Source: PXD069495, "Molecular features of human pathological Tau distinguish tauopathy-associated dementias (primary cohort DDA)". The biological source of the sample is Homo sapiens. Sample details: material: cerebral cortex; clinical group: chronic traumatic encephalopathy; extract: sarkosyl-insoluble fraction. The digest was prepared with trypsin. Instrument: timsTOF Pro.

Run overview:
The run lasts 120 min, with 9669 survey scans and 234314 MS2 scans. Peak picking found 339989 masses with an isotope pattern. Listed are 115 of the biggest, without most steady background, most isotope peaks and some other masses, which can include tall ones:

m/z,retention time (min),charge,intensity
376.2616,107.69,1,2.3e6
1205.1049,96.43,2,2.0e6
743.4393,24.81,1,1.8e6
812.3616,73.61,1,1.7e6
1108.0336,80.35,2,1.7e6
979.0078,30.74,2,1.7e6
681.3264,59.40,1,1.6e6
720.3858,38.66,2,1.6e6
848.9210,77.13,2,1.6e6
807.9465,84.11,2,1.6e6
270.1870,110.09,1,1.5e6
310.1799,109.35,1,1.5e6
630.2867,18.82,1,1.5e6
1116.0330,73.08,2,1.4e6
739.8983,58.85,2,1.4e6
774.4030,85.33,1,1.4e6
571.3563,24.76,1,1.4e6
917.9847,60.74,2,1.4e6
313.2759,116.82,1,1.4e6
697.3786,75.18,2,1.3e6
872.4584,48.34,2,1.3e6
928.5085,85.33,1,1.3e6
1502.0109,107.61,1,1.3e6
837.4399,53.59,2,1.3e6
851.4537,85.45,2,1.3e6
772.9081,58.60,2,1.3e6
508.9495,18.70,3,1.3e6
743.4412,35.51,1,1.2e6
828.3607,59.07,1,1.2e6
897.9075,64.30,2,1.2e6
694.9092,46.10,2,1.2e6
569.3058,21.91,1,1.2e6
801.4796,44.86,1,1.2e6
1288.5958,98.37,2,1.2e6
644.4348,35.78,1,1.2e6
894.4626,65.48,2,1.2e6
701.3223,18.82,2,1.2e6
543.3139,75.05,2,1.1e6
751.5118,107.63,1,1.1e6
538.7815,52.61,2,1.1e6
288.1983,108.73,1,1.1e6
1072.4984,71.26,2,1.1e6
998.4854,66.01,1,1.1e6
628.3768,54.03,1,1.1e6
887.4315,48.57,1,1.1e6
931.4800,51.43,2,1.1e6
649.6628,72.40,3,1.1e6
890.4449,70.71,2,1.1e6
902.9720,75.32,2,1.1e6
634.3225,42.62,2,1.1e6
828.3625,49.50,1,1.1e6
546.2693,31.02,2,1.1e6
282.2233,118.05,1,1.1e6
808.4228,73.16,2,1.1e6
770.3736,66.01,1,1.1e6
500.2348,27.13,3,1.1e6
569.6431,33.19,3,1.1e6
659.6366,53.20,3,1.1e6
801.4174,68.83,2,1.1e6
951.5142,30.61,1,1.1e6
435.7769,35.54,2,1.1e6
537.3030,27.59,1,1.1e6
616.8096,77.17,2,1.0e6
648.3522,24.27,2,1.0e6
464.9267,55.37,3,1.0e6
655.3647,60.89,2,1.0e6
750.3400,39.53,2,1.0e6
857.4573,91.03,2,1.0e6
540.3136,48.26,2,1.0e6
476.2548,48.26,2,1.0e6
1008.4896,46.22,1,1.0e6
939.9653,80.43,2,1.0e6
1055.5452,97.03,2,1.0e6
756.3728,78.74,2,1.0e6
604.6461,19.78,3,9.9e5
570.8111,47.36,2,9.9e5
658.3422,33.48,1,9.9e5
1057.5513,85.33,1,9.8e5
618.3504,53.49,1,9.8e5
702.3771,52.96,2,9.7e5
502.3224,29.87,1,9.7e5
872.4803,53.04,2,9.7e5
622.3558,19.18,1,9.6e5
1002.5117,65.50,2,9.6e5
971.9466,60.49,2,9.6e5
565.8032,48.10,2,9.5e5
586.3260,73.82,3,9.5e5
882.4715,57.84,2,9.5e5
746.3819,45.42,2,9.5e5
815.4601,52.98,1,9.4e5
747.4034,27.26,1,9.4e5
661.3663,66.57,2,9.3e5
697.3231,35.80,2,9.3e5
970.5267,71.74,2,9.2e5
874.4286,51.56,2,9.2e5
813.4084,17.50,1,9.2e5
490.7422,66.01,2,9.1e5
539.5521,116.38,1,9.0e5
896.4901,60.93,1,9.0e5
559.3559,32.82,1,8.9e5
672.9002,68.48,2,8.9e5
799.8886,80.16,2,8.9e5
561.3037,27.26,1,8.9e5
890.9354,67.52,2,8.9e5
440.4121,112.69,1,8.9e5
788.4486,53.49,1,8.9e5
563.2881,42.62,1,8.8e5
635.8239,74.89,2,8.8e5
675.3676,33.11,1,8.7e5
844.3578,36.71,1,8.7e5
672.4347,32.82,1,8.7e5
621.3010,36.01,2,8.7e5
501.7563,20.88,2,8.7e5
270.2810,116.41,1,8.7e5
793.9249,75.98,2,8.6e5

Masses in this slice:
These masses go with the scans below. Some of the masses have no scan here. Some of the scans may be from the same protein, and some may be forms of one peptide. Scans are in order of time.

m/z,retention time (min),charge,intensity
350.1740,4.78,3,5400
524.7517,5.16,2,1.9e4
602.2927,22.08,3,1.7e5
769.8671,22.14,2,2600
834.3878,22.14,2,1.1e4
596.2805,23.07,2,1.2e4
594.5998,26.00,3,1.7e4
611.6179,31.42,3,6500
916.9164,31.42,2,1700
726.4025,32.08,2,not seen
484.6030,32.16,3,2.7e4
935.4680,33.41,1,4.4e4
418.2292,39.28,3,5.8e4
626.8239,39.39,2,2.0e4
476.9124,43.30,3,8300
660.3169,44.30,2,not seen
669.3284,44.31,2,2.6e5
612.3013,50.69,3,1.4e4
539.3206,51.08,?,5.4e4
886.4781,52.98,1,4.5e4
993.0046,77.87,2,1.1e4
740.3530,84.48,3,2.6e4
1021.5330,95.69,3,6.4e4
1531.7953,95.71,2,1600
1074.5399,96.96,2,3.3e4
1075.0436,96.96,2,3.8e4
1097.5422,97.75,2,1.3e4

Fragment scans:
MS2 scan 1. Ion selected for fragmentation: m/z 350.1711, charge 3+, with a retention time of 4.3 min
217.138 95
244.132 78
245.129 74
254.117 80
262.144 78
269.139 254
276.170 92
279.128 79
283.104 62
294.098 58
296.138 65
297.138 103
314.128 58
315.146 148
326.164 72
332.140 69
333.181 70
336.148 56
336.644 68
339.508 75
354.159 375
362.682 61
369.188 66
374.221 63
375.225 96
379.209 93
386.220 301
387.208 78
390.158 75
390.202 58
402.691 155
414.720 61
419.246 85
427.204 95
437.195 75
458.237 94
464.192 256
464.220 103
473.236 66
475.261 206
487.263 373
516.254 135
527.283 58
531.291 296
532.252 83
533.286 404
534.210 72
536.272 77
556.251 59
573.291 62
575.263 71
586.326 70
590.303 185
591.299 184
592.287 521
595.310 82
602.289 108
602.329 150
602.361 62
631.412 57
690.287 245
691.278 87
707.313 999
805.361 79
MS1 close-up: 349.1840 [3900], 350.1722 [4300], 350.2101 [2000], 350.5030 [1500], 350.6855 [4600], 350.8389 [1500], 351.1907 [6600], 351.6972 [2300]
Assignments: 464.192 y3; 592.287 y4; 707.313 y5; 354.159 y5++; 402.691 y6++; 245.129 b2; 332.140 y2-NH3; 575.263 y4-NH3; 690.287 y5-NH3; 217.138 a2
Best match: MLPDKDC(+71.04)R, probability 0.95
Source protein: Cofilin-1 (CFL1, P23528)

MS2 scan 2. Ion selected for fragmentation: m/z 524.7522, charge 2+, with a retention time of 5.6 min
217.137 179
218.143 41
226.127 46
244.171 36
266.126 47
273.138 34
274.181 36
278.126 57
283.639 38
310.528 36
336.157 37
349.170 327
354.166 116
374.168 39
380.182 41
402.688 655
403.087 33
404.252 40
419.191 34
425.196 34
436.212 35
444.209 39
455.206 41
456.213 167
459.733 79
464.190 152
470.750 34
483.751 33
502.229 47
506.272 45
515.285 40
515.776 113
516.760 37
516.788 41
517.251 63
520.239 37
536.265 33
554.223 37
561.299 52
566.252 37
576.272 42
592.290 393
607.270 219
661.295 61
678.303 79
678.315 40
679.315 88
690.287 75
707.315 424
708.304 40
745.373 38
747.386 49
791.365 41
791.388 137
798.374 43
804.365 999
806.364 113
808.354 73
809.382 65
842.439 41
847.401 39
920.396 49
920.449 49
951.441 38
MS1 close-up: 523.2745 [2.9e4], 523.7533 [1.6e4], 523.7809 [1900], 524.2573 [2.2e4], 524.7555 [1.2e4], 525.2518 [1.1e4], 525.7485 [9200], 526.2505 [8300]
Same neutral mass as scan 1, in a different charge state. Shared peaks include scan 1's y3, y4, y5, y5++ and y6++.
Assignments: 349.170 y2; 464.190 y3; 592.290 y4; 707.315 y5; 354.166 y5++; 804.365 y6; 402.688 y6++; 690.287 y5-NH3; 217.137 a2; 456.213 int. PDKD
Best match: MLPDKDC(+71.04)R, probability 0.99
Source protein: Cofilin-1 (CFL1, P23528)

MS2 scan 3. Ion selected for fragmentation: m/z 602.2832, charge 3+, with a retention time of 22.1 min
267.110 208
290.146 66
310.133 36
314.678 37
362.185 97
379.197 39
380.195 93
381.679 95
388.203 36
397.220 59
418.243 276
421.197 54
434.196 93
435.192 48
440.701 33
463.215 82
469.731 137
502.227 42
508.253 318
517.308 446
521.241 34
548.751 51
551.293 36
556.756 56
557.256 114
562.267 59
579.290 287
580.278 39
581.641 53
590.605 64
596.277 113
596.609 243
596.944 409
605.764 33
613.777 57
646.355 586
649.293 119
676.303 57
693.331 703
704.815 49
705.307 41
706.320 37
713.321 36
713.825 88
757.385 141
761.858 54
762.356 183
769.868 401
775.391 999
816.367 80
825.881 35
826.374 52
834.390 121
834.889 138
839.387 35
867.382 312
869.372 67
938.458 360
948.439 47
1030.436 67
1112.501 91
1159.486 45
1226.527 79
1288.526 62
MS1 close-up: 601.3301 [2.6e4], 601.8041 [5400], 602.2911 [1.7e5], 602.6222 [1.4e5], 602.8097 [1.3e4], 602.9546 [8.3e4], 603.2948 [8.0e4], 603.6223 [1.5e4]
Assignments: 290.146 y2; 418.243 y3; 517.308 y4; 646.355 y5; 775.391 y6; 388.203 y6++; 938.458 y7; 469.731 y7++; 1112.501 y8; 556.756 y8++; 1226.527 y9; 613.777 y9++; 649.293 y10++; 713.321 y11++; 769.868 y12++; 834.390 y13++; 267.110 b2; 380.195 b3; 508.253 b4; 579.290 b5; 693.331 b6; 867.382 b7; 434.196 b7++; 1030.436 b8; 1159.486 b9; 1288.526 b10; 314.678 y5-H2O++; 757.385 y6-H2O; 379.197 y6-H2O++; 704.815 y11-NH3++; 825.881 y13-NH3++; 362.185 b3-H2O; 562.267 b5-NH3; 676.303 b6-NH3; 551.293 a5; 839.387 a7; 596.277 precursor-H2O+++; 596.609 precursor-NH3+++; 596.944 precursor-NH3+++ isotope; 834.889 y13++ isotope
Best match: HELQANC(+71.04)YEEVKDR, probability 0.99
Source protein: Cofilin-1 (CFL1, P23528)

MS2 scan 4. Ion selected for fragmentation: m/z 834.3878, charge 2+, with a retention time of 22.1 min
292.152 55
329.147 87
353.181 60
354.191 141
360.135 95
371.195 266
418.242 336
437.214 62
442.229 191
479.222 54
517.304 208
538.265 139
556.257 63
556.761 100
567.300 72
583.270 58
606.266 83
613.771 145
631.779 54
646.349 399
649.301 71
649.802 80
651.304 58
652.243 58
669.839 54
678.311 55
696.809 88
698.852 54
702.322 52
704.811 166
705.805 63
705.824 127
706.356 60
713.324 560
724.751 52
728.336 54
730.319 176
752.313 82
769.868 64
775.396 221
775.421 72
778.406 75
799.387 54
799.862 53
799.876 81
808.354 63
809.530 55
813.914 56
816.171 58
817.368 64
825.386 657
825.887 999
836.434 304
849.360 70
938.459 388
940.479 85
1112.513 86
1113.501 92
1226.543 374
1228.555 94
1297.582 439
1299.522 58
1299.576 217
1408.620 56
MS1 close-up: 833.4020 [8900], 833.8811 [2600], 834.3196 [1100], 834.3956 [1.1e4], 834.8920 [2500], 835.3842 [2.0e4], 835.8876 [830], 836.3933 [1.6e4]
Compared with scan 3, the neutral mass is about 137.07 Da lighter. Recurring here: scan 3's y7, y8, y8++, y9, y9++, y10++, y11++ and y12++. Moved by the same mass: that scan's b4 to 371.195 (b3 here), b5 to 442.229 (b4 here), b7 to 730.319 (b6 here).
Assignments: 418.242 y3; 517.304 y4; 646.349 y5; 775.396 y6; 938.459 y7; 1112.513 y8; 556.761 y8++; 1226.543 y9; 613.771 y9++; 1297.582 y10; 649.301 y10++; 713.324 y11++; 769.868 y12++; 371.195 b3; 442.229 b4; 730.319 b6; 1408.620 y11-NH3; 704.811 y11-NH3++; 353.181 b3-H2O; 538.265 b5-H2O; 702.322 a6; 825.386 precursor-H2O++; 825.887 precursor-NH3++; 360.135 int. ANC(+71.04); 649.802 y10++ isotope
Best match: ELQANC(+71.04)YEEVKDR, probability 0.99
Source protein: Cofilin-1 (CFL1, P23528)

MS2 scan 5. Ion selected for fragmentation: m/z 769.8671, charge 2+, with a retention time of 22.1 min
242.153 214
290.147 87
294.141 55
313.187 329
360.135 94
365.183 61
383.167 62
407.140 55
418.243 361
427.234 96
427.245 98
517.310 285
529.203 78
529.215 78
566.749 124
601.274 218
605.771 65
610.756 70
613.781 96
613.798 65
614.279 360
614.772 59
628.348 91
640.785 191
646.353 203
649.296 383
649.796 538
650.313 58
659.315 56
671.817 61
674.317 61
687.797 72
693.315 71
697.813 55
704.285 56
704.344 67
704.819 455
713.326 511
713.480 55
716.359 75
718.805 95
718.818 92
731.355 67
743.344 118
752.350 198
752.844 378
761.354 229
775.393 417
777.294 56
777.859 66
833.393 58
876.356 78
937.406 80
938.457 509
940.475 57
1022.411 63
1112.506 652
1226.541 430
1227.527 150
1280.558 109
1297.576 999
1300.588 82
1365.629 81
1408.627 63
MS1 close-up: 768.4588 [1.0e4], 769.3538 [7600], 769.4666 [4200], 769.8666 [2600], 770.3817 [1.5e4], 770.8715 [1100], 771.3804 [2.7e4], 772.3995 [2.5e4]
Compared with scan 4, the neutral mass is about 129.04 Da lighter. The peaks in common include that scan's y6, y7, y8, y9, y9++, y10, y10++ and y11++. Moved by the same mass: scan 4's b3 to 242.153 (b2 here), b4 to 313.187 (b3 here), b6 to 601.274 (b5 here).
Assignments: 290.147 y2; 418.243 y3; 517.310 y4; 646.353 y5; 775.393 y6; 938.457 y7; 1112.506 y8; 1226.541 y9; 613.781 y9++; 1297.576 y10; 649.296 y10++; 713.326 y11++; 242.153 b2; 313.187 b3; 427.234 b4; 601.274 b5; 1022.411 b8; 628.348 y5-H2O; 1280.558 y10-NH3; 640.785 y10-NH3++; 1408.627 y11-NH3; 704.819 y11-NH3++; 876.356 b7-NH3; 761.354 precursor-NH3++; 360.135 int. ANC(+71.04); 649.796 y10++ isotope
Best match: LQANC(+71.04)YEEVKDR, probability 0.99
Source protein: Cofilin-1 (CFL1, P23528)

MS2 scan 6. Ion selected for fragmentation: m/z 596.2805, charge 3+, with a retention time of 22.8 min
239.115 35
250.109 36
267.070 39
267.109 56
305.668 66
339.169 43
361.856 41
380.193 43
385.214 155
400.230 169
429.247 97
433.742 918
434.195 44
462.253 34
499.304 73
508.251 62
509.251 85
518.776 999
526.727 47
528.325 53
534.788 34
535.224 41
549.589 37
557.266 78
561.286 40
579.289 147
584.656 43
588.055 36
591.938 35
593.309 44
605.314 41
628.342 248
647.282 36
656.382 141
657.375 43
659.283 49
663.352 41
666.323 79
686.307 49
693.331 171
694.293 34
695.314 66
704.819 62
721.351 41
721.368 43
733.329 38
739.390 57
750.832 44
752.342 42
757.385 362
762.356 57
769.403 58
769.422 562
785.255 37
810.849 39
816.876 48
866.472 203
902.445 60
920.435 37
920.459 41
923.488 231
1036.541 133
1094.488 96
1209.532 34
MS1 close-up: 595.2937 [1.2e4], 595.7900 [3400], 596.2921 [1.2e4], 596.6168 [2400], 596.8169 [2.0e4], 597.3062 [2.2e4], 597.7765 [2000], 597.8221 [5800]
Against scan 3, this peptide measures about 18.01 Da lighter. Recurring here: scan 3's b2, b3, b4, b5, b6 and b7++. Shifted by that mass: that scan's y3 to 400.230, y4 to 499.304, y5 to 628.342, y6 to 757.385, y8 to 1094.488.
Assignments: 400.230 y3; 499.304 y4; 628.342 y5; 757.385 y6; 1094.488 y8; 267.109 b2; 380.193 b3; 508.251 b4; 579.289 b5; 693.331 b6; 434.195 b7++; 305.668 y5-H2O++; 902.445 y7-H2O; 695.314 y11-H2O++; 752.342 y12-NH3++; 816.876 y13-NH3++; 239.115 a2
Best match: HELQANC(+71.04)YEEVKD(-18.01)R, probability 0.80
Source protein: Cofilin-1 (CFL1, P23528), if the peptide is right

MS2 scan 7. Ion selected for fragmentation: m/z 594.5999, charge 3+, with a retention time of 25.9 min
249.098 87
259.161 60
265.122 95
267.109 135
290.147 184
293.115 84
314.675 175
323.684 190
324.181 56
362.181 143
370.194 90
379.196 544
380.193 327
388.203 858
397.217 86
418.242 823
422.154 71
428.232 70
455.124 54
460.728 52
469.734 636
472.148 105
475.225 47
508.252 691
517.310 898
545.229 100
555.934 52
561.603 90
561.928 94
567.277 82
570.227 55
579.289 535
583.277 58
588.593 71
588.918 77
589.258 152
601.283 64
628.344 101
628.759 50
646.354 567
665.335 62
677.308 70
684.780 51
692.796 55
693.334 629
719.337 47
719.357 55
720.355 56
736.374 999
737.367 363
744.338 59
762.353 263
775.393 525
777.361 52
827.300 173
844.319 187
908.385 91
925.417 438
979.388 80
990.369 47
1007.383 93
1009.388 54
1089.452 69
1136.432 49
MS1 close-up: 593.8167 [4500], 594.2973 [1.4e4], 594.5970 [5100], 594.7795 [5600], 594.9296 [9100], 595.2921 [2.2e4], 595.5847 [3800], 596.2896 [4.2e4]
Relative to scan 3, the neutral mass is about 23.05 Da lighter. Shared peaks include scan 3's b6, y2, y3, y4, y5, y6, y6++ and y7++. Shifted by that mass, divided by the ion's charge: scan 3's b7 to 844.319, b8 to 1007.383, b9 to 1136.432, y8 to 1089.452, y8++ to 545.229.
Assignments: 290.147 y2; 418.242 y3; 517.310 y4; 259.161 y4++; 646.354 y5; 323.684 y5++; 775.393 y6; 388.203 y6++; 469.734 y7++; 1089.452 y8; 545.229 y8++; 267.109 b2; 380.193 b3; 508.252 b4; 579.289 b5; 693.334 b6; 844.319 b7; 1007.383 b8; 1136.432 b9; 628.344 y5-H2O; 314.675 y5-H2O++; 379.196 y6-H2O++; 460.728 y7-H2O++; 628.759 y10-H2O++; 692.796 y11-H2O++; 249.098 b2-H2O; 362.181 b3-H2O; 827.300 b7-NH3; 990.369 b8-NH3; 665.335 a6; 979.388 a8; 588.593 precursor-H2O+++; 588.918 precursor-NH3+++; 293.115 int. YE; 422.154 int. YEE
Best match: HELQANC(+47.98)YEEVKDR, probability 0.90
Source protein: Cofilin-1 (CFL1, P23528)

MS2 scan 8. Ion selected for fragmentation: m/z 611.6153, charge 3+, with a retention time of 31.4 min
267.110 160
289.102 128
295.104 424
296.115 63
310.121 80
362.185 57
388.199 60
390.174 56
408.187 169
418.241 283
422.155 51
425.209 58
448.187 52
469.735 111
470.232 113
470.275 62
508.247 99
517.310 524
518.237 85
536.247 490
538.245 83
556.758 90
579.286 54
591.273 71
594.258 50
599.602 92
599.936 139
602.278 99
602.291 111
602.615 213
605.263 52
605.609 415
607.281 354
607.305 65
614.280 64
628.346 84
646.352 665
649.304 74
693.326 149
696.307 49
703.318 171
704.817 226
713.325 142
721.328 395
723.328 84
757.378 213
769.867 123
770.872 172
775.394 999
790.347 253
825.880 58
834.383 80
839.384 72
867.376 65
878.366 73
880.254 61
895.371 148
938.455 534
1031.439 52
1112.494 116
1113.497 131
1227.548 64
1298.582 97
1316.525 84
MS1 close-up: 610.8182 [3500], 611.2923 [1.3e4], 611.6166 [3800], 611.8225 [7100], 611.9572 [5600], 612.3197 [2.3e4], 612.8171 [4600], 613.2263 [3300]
Against scan 3, the neutral mass is about 28.00 Da heavier. Recurring here: scan 3's y7, y7++, y8, y8++, y10++, y11++, y12++ and y13++. Shifted by that mass: that scan's b2 to 295.104, b3 to 408.187, b4 to 536.247, b5 to 607.281, b6 to 721.328.
Assignments: 418.241 y3; 517.310 y4; 646.352 y5; 775.394 y6; 388.199 y6++; 938.455 y7; 469.735 y7++; 1112.494 y8; 556.758 y8++; 649.304 y10++; 713.325 y11++; 769.867 y12++; 834.383 y13++; 295.104 b2; 408.187 b3; 536.247 b4; 607.281 b5; 721.328 b6; 895.371 b7; 448.187 b7++; 1316.525 b10; 628.346 y5-H2O; 757.378 y6-H2O; 605.263 y9-NH3++; 704.817 y11-NH3++; 825.880 y13-NH3++; 390.174 b3-H2O; 518.237 b4-H2O; 703.318 b6-H2O; 267.110 a2; 579.286 a5; 867.376 a7; 605.609 precursor-H2O+++; 422.155 int. YEE; 470.232 y7++ isotope; 1113.497 y8 isotope
Best match: (+27.99)-HELQANC(+71.04)YEEVKDR, probability 0.85
Source protein: Cofilin-1 (CFL1, P23528)

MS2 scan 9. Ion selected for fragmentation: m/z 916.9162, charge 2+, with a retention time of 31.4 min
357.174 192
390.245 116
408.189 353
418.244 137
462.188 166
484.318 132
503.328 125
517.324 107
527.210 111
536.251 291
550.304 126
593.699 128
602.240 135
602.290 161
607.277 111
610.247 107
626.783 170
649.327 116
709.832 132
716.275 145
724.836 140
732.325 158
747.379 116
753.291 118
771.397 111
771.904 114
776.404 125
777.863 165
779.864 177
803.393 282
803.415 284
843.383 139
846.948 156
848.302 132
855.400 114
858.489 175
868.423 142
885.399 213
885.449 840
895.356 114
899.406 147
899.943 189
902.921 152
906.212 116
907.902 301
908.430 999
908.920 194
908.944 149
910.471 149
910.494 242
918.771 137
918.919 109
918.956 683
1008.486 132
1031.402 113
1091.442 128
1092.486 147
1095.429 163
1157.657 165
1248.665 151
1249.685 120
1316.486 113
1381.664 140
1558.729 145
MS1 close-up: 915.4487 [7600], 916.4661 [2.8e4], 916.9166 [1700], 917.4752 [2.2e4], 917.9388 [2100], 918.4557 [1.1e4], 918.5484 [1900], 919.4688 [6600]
The same neutral mass and time as scan 8, whose b3, b4, b5, b7 and y3 recur. So this is probably the same peptide, though this scan can't settle it alone.
Assignments: -
Best match: none found

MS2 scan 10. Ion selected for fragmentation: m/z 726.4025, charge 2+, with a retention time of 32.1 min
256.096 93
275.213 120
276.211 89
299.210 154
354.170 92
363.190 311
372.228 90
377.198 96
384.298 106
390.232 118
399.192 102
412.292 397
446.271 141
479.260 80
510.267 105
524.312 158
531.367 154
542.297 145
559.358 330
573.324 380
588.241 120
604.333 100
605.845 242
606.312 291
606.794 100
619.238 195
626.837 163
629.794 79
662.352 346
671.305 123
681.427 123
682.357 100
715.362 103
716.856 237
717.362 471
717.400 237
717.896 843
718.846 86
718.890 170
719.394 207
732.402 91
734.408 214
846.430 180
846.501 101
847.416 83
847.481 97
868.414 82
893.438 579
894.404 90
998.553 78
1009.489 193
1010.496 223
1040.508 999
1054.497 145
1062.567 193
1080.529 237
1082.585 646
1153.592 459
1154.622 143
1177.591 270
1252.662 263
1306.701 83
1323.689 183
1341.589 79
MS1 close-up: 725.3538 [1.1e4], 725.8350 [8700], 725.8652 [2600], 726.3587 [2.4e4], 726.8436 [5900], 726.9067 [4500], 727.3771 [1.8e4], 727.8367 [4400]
Assignments: 275.213 y2; 390.232 y3; 606.312 y5; 719.394 y6; 893.438 y7; 1040.508 y8; 1153.592 y9; 1252.662 y10; 626.837 y10++; 1323.689 y11; 662.352 y11++; 299.210 b3; 412.292 b4; 559.358 b5; 846.501 b7; 1062.567 b9; 1177.591 b10; 372.228 y3-H2O; 384.298 a4; 531.367 a5; 717.400 precursor-H2O++; 717.896 precursor-NH3++
Best match: KAVLFC(+71.04)LSEDKK, probability 0.99
Source protein: Cofilin-1 (CFL1, P23528)

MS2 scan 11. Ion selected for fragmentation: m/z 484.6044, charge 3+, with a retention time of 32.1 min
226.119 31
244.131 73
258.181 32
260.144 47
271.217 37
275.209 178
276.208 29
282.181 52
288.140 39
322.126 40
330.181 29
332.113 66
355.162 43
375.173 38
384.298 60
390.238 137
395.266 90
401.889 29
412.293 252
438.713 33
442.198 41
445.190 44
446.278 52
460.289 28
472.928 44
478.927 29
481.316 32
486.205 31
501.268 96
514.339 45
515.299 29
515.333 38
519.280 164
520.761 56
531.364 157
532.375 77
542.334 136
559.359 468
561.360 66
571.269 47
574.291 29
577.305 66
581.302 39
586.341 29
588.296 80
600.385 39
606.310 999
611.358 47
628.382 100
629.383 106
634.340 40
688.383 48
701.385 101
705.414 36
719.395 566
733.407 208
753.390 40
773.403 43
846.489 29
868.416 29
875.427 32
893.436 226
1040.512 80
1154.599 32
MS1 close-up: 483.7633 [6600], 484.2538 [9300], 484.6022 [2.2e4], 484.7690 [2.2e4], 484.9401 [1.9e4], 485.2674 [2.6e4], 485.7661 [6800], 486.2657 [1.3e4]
Same neutral mass as scan 10, at another charge and at about the same time. Recurring here: scan 10's b5, b7, y2, y3, y5, y6, y7 and y8.
Assignments: 275.209 y2; 390.238 y3; 519.280 y4; 260.144 y4++; 606.310 y5; 719.395 y6; 893.436 y7; 1040.512 y8; 520.761 y8++; 577.305 y9++; 412.293 b4; 559.359 b5; 733.407 b6; 846.489 b7; 258.181 y2-NH3; 501.268 y4-H2O; 588.296 y5-H2O; 701.385 y6-H2O; 875.427 y7-H2O; 438.713 y7-NH3++; 282.181 b3-NH3; 395.266 b4-NH3; 542.334 b5-NH3; 271.217 a3; 384.298 a4; 531.364 a5; 705.414 a6; 478.927 precursor-NH3+++; 244.131 int. DK; 288.140 int. C(+71.04)L; 332.113 int. SED; 375.173 int. C(+71.04)LS
Best match: KAVLFC(+71.04)LSEDKK, probability 0.99
Source protein: Cofilin-1 (CFL1, P23528)

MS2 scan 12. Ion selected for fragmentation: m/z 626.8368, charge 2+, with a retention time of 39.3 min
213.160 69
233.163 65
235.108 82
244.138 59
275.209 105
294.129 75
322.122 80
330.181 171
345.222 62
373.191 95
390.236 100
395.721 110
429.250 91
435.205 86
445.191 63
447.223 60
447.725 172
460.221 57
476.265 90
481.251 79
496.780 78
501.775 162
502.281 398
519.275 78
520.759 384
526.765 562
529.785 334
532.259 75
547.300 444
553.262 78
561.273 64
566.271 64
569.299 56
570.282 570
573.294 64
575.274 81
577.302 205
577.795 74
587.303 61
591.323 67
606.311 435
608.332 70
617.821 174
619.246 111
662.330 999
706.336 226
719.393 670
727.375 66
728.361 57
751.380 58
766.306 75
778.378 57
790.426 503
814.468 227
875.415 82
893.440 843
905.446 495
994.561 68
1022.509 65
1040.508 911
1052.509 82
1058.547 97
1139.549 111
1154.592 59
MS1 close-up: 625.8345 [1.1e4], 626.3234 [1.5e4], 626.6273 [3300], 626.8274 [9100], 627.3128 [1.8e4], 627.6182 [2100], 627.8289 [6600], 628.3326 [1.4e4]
Compared with scan 10, this peptide measures about 199.13 Da lighter. Shared peaks include that scan's y2, y3, y5, y6, y7 and y8. Shifted by that mass: that scan's b4 to 213.160 (b2 here).
Assignments: 275.209 y2; 390.236 y3; 519.275 y4; 606.311 y5; 719.393 y6; 893.440 y7; 447.223 y7++; 1040.508 y8; 520.759 y8++; 577.302 y9++; 213.160 b2; 1022.509 y8-H2O; 617.821 precursor-H2O++; 435.205 int. LFC(+71.04); 445.191 int. LSED
Best match: VLFC(+71.04)LSEDKK, probability 0.99
Source protein: Cofilin-1 (CFL1, P23528)

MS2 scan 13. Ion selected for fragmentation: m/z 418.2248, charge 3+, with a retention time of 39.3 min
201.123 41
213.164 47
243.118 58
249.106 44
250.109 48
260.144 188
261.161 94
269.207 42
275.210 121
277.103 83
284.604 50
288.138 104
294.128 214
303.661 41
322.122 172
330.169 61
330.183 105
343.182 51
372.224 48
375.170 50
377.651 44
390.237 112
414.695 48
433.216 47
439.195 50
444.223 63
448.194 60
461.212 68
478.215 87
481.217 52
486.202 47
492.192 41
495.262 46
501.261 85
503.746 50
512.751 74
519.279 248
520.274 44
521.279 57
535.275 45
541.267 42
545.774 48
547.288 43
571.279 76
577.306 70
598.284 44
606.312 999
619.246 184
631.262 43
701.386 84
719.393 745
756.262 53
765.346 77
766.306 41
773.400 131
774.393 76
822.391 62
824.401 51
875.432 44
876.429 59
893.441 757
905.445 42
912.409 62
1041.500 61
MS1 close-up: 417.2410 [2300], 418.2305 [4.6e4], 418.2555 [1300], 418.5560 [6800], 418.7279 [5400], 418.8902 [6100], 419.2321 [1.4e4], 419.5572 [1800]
Same neutral mass as scan 12, in a different charge state and at about the same time. The peaks in common include scan 12's b2, y2, y3, y4, y5, y6, y7 and y9++.
Assignments: 275.210 y2; 390.237 y3; 519.279 y4; 260.144 y4++; 606.312 y5; 303.661 y5++; 719.393 y6; 893.441 y7; 577.306 y9++; 213.164 b2; 372.224 y3-H2O; 501.261 y4-H2O; 701.386 y6-H2O; 875.432 y7-H2O; 876.429 y7-NH3; 201.123 int. LS; 261.161 int. LF; 288.138 int. C(+71.04)L; 294.128 int. FC(+71.04)-CO; 322.122 int. FC(+71.04); 330.169 int. LSE; 375.170 int. C(+71.04)LS
Best match: VLFC(+71.04)LSEDKK, probability 0.99
Source protein: Cofilin-1 (CFL1, P23528)

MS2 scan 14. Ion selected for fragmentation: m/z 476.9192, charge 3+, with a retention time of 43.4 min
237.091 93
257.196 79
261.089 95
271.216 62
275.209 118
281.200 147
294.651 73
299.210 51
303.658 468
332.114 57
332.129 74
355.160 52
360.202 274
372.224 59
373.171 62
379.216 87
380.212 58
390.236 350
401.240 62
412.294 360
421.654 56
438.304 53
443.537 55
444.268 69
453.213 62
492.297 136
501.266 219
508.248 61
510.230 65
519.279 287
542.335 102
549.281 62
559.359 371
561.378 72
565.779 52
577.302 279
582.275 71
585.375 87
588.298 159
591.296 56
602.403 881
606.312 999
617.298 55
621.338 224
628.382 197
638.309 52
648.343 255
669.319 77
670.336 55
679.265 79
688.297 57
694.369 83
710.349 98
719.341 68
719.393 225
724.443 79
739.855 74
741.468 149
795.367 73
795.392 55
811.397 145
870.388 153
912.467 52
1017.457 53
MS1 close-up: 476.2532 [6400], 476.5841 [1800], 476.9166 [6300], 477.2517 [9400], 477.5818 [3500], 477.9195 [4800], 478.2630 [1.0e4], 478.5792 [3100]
Against scan 10, the neutral mass is about 23.05 Da lighter. Shared peaks include that scan's b3, b4, b5, y2, y3, y5 and y6. Shifted by that mass: that scan's y7 to 870.388, y8 to 1017.457.
Assignments: 275.209 y2; 390.236 y3; 519.279 y4; 606.312 y5; 303.658 y5++; 719.393 y6; 360.202 y6++; 870.388 y7; 1017.457 y8; 565.779 y9++; 299.210 b3; 412.294 b4; 559.359 b5; 710.349 b6; 257.196 y2-H2O; 372.224 y3-H2O; 501.266 y4-H2O; 588.298 y5-H2O; 294.651 y5-H2O++; 281.200 b3-H2O; 542.335 b5-NH3; 271.216 a3; 355.160 int. EDK-H2O; 373.171 int. EDK
Best match: KAVLFC(+47.98)LSEDKK, probability 0.90
Source protein: Cofilin-1 (CFL1, P23528)

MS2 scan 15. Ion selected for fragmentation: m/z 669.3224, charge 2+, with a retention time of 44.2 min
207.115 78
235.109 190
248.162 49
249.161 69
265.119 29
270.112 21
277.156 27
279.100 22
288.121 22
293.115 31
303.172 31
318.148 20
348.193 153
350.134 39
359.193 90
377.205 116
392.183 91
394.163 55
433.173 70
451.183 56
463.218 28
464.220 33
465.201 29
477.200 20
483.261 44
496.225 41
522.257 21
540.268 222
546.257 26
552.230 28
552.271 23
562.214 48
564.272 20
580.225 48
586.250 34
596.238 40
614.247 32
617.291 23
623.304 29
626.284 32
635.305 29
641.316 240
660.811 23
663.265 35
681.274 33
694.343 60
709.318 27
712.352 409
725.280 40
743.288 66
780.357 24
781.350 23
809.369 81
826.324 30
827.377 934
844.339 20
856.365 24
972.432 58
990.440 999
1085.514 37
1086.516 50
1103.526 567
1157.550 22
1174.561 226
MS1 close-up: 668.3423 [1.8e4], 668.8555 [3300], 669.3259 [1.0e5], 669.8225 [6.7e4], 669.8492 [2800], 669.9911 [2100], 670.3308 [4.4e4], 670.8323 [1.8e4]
Assignments: 248.162 y2; 377.205 y3; 540.268 y4; 641.316 y5; 712.352 y6; 827.377 y7; 990.440 y8; 1103.526 y9; 552.271 y9++; 1174.561 y10; 235.109 b2; 348.193 b3; 626.284 b5; 359.193 y3-H2O; 522.257 y4-H2O; 623.304 y5-H2O; 694.343 y6-H2O; 809.369 y7-H2O; 972.432 y8-H2O; 1085.514 y9-H2O; 1086.516 y9-NH3; 1157.550 y10-NH3; 780.357 b7-H2O; 207.115 a2; 660.811 precursor-NH3++; 249.161 int. LY-CO; 265.119 int. TY; 270.112 int. DAT-H2O; 277.156 int. LY; 279.100 int. YD; 288.121 int. DAT; 293.115 int. YE; 350.134 int. YDA; 392.183 int. LYD; 394.163 int. TYE; 451.183 int. YDAT; 463.218 int. ALYD; 465.201 int. ATYE
Best match: YALYDATYETK, probability 0.99
Source protein: Cofilin-1 (CFL1, P23528) (or a close relative)

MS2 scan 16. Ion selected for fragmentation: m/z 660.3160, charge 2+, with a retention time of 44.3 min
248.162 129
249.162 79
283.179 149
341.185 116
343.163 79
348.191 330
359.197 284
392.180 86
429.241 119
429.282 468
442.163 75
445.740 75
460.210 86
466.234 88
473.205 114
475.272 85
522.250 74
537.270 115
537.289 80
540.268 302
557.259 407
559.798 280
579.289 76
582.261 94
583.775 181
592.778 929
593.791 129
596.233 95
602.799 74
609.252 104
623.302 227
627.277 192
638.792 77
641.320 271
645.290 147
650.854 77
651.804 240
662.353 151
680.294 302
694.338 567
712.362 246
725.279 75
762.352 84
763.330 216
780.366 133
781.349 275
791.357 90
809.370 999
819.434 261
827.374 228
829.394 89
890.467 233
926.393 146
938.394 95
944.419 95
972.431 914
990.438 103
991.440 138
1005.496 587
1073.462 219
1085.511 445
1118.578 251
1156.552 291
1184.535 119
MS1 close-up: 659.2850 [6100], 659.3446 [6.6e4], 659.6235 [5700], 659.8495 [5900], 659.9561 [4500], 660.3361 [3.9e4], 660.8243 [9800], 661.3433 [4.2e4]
Relative to scan 15, this peptide measures about 18.01 Da lighter. Shared peaks include scan 15's b3, y2 and y4. Shifted by that mass: scan 15's y5 to 623.302, y6 to 694.338, y7 to 809.370, y8 to 972.431, y9 to 1085.511.
Assignments: 248.162 y2; 540.268 y4; 623.302 y5; 694.338 y6; 809.370 y7; 972.431 y8; 1085.511 y9; 1156.552 y10; 348.191 b3; 780.366 b7; 359.197 y3-H2O; 522.250 y4-H2O; 791.357 y7-H2O; 762.352 b7-H2O; 651.804 precursor-NH3++; 392.180 int. LYD
Best match: YALYDAT(-18.01)YETK, probability 0.70; or YALYDATYE(-18.01)TK, probability 0.10; or YALYD(-18.01)ATYETK, probability 0.05
Source protein: Cofilin-1 (CFL1, P23528) (or a close relative)

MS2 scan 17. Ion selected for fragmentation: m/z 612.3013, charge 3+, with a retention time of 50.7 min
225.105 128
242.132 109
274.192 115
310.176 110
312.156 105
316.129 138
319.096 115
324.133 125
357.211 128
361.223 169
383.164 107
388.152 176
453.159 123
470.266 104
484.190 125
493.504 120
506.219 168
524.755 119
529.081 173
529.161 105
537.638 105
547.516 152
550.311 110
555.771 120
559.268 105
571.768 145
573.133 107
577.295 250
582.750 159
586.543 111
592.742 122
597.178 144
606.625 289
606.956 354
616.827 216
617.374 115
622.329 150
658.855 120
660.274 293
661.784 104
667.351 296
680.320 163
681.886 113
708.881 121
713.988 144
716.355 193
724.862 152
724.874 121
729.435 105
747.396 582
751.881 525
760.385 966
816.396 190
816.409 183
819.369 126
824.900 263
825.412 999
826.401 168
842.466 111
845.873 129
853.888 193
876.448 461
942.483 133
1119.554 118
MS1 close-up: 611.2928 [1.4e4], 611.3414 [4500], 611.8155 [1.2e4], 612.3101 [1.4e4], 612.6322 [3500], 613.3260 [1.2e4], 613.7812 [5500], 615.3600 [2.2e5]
Assignments: 274.192 y2; 361.223 y3; 577.295 y5; 747.396 y7; 876.448 y8; 1119.554 y10; 616.827 y11++; 667.351 y12++; 724.862 y13++; 760.385 y14++; 824.900 y15++; 316.129 b2; 716.355 y13-NH3++; 751.881 y14-NH3++; 816.396 y15-NH3++; 484.190 b4-H2O; 606.625 precursor-NH3+++; 357.211 int. LDK; 606.956 precursor-NH3+++ isotope
Best match: WEADTLDKEGLSESVR, probability 0.99
Source protein: Serine/threonine-protein kinase ULK3 (ULK3, Q6PHR2)

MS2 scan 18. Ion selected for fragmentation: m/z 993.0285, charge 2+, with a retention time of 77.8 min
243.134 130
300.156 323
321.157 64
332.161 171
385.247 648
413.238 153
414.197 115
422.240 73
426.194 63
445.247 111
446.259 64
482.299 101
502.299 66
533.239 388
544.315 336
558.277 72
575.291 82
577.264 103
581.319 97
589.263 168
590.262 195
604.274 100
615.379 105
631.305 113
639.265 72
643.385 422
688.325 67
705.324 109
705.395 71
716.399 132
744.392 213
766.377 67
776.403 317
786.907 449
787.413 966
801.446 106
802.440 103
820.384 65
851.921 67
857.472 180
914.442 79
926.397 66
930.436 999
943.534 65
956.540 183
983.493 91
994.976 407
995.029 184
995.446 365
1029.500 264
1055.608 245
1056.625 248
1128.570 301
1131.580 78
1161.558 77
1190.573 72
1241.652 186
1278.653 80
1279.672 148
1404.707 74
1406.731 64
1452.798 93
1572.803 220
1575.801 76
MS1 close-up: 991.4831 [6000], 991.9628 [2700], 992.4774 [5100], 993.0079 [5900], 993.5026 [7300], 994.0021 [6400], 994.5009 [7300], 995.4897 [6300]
Assignments: 321.157 y2; 533.239 y4; 604.274 y5; 705.324 y6; 930.436 y8; 1029.500 y9; 1128.570 y10; 1241.652 y11; 1404.707 y12; 1572.803 y14; 786.907 y14++; 243.134 b2; 300.156 b3; 413.238 b4; 581.319 b6; 744.392 b7; 857.472 b8; 956.540 b9; 1055.608 b10; 1452.798 b14; 716.399 a7; 332.161 int. PAY; 544.315 int. PAYIV
Best match: LEGIPAYIVVPQTAPDC(+71.04)K, probability 0.99
Source protein: Serine racemase (SRR, Q9GZT4)

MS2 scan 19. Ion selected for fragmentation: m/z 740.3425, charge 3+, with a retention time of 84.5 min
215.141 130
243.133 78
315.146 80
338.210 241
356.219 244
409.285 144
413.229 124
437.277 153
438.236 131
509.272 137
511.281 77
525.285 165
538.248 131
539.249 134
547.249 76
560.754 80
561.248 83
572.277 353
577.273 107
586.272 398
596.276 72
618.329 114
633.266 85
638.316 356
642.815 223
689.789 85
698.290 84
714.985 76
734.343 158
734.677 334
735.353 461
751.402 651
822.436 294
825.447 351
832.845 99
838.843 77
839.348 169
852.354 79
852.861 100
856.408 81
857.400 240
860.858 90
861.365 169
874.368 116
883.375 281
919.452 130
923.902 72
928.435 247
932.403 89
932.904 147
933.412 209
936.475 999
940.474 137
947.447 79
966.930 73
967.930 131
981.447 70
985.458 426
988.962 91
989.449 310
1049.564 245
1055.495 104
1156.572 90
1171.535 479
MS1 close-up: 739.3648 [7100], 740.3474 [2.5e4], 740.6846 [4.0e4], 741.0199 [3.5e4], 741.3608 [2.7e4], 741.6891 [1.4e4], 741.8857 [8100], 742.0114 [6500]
Assignments: -
Best match: no reliable match

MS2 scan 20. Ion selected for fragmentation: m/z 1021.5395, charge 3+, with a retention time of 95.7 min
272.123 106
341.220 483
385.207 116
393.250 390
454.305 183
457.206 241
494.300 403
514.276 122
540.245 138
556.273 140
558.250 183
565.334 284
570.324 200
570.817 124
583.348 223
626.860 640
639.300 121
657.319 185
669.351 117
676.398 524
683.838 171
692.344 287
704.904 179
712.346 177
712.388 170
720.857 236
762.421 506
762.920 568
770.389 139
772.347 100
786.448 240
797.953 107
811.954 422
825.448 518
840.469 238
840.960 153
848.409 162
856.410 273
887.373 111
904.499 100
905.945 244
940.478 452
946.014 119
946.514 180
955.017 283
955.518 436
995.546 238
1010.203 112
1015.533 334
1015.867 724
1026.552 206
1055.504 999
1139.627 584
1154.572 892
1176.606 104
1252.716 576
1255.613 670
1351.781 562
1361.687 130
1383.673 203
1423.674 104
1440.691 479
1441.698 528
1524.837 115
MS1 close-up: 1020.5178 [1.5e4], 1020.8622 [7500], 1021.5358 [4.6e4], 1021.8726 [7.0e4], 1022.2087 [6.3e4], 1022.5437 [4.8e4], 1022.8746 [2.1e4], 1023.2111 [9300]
Assignments: 393.250 y3; 494.300 y4; 565.334 y5; 825.448 y7; 940.478 y8; 1055.504 y9; 1154.572 y10; 1255.613 y11; 1383.673 y12; 692.344 y12++; 1440.691 y13; 720.857 y13++; 770.389 y14++; 856.410 y16++; 905.945 y17++; 1361.687 y25++; 341.220 b3; 454.305 b4; 583.348 b5; 712.388 b6; 1026.552 b9; 1139.627 b10; 570.324 b10++; 1252.716 b11; 626.860 b11++; 1351.781 b12; 676.398 b12++; 704.904 b13++; 762.421 b14++; 811.954 b15++; 840.469 b16++; 904.499 b17++; 955.017 b18++; 683.838 y12-NH3++; 1423.674 y13-NH3; 712.346 y13-NH3++; 946.014 b18-H2O++; 946.514 b18-NH3++; 995.546 b19-H2O++; 1015.533 precursor-H2O+++; 1015.867 precursor-NH3+++; 272.123 int. VGD; 385.207 int. LVGD; 762.920 b14++ isotope; 955.518 b18++ isotope; 1441.698 y13 isotope
Best match: NIILEEGKEILVGDVGQTVDDPYATFVK, probability 0.99
Source protein: Cofilin-1 (CFL1, P23528)

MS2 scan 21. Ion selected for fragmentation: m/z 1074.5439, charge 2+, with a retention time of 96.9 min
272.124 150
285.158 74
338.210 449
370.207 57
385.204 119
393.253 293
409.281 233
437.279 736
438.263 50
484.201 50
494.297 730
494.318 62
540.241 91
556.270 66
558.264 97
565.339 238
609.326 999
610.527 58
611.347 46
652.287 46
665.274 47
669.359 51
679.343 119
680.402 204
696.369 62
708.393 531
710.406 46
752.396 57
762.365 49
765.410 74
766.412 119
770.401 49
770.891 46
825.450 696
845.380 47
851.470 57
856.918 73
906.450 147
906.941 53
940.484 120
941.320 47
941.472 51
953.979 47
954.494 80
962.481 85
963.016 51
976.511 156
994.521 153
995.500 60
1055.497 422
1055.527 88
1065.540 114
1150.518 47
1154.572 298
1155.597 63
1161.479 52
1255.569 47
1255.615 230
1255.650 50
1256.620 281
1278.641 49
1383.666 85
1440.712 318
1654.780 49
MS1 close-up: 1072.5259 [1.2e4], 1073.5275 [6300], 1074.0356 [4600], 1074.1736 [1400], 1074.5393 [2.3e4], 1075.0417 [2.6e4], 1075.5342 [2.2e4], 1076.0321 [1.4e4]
Relative to scan 20, this peptide measures about 914.52 Da lighter. The peaks in common include scan 20's y7, y8, y9, y10, y11, y12, y13 and y14++.
Assignments: 393.253 y3; 565.339 y5; 825.450 y7; 940.484 y8; 1055.497 y9; 1154.572 y10; 1255.615 y11; 1383.666 y12; 1440.712 y13; 770.401 y14++; 962.481 y18++; 338.210 b3; 437.279 b4; 494.297 b5; 609.326 b6; 708.393 b7; 765.410 b8; 994.521 b10; 1654.780 b16; 953.979 y18-NH3++; 976.511 b10-H2O; 409.281 a4; 680.402 a7; 1065.540 precursor-H2O++; 272.124 int. VGD; 285.158 int. VGQ; 679.343 int. PYATFV; 1256.620 y11 isotope
Best match: (-18.01)-EILVGDVGQTVDDPYATFVK, probability 0.75
Source protein: Cofilin-1 (CFL1, P23528), if the peptide is right

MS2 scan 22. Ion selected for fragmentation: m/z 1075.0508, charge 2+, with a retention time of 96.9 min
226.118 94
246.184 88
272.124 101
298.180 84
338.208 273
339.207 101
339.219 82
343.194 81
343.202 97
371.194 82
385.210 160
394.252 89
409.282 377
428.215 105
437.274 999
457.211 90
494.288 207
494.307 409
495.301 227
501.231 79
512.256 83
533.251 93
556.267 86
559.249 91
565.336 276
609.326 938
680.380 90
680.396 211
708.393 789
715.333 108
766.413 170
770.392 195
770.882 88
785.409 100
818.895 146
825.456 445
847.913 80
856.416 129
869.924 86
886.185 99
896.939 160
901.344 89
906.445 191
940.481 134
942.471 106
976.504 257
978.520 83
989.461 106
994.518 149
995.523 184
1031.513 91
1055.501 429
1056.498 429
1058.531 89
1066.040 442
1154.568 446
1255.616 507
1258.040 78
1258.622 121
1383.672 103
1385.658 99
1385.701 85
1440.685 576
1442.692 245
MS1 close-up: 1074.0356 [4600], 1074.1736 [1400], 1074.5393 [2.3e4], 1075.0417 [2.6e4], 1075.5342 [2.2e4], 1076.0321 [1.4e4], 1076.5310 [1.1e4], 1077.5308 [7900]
Assignments: -
Best match: unidentified

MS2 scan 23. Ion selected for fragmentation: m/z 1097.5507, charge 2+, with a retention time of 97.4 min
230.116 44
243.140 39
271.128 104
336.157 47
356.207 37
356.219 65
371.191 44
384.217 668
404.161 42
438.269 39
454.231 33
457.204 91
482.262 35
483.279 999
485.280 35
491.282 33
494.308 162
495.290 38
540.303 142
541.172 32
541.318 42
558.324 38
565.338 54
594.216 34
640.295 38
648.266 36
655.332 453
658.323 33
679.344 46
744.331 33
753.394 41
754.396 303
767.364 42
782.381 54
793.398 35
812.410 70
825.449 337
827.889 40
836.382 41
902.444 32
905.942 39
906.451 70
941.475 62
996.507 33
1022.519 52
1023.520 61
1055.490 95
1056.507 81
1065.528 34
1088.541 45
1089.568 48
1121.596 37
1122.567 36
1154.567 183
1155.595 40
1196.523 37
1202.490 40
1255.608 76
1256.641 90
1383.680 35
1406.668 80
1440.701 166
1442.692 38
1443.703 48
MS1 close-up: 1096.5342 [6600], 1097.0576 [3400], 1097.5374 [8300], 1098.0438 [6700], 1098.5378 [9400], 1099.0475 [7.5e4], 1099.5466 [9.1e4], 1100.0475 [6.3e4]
Compared with scan 20, the neutral mass is about 868.51 Da lighter. The peaks in common include scan 20's y5, y7, y9, y10, y11, y12, y13 and y17++. Shifted by that mass: that scan's b12 to 483.279 (b4 here).
Assignments: 565.338 y5; 825.449 y7; 1055.490 y9; 1154.567 y10; 1255.608 y11; 1383.680 y12; 1440.701 y13; 827.889 y15++; 905.942 y17++; 271.128 b2; 384.217 b3; 483.279 b4; 540.303 b5; 655.332 b6; 754.396 b7; 793.398 b8-H2O; 1022.519 b10-H2O; 1121.596 b11-H2O; 1122.567 b11-NH3; 356.219 a3; 1088.541 precursor-H2O++; 336.157 int. YAT; 371.191 int. VGDV; 679.344 int. PYATFV; 906.451 y17++ isotope; 1023.520 b10-H2O isotope
Best match: (+27.99)-EILVGDVGQTVDDPYATFVK, probability 0.90
Source protein: Cofilin-1 (CFL1, P23528)

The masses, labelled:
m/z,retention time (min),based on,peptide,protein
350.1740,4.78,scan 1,MLPDKDC(+71.04)R,CFL1
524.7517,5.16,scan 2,MLPDKDC(+71.04)R,CFL1
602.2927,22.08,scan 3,HELQANC(+71.04)YEEVKDR,CFL1
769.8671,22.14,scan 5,LQANC(+71.04)YEEVKDR,CFL1
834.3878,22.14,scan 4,ELQANC(+71.04)YEEVKDR,CFL1
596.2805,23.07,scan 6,HELQANC(+71.04)YEEVKD(-18.01)R (uncertain),"CFL1, if the peptide is right"
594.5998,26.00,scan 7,HELQANC(+47.98)YEEVKDR,CFL1
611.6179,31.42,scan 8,(+27.99)-HELQANC(+71.04)YEEVKDR,CFL1
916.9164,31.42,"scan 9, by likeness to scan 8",(+27.99)-HELQANC(+71.04)YEEVKDR,CFL1
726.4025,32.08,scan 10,KAVLFC(+71.04)LSEDKK,CFL1
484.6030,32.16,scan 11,KAVLFC(+71.04)LSEDKK,CFL1
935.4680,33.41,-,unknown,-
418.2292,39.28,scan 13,VLFC(+71.04)LSEDKK,CFL1
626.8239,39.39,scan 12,VLFC(+71.04)LSEDKK,CFL1
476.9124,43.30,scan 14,KAVLFC(+47.98)LSEDKK,CFL1
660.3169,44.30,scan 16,YALYDAT(-18.01)YETK (site uncertain),CFL1 (or a close relative)
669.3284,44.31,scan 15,YALYDATYETK,CFL1 (or a close relative)
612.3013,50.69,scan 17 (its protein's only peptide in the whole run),WEADTLDKEGLSESVR,ULK3 (rests on one peptide)
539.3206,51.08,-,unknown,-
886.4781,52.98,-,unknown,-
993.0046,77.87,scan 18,LEGIPAYIVVPQTAPDC(+71.04)K,SRR
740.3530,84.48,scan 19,unknown,-
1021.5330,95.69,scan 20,NIILEEGKEILVGDVGQTVDDPYATFVK,CFL1
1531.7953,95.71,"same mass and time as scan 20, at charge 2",NIILEEGKEILVGDVGQTVDDPYATFVK,CFL1
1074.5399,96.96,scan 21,(-18.01)-EILVGDVGQTVDDPYATFVK (uncertain),"CFL1, if the peptide is right"
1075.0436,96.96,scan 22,unknown,-
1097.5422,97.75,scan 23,(+27.99)-EILVGDVGQTVDDPYATFVK,CFL1

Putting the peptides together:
- Scans 1, 2, 3, 4, 5, 7, 8, 10, 11, 12, 13, 14, 15, 16, 20 and 23: 9 peptides of Cofilin-1 (CFL1, P23528). These scans cover residues 34-92 and 133-146 of its 166 residues. 1 of the peptides could also come from a close relative. Scans 6 and 21 may belong here too.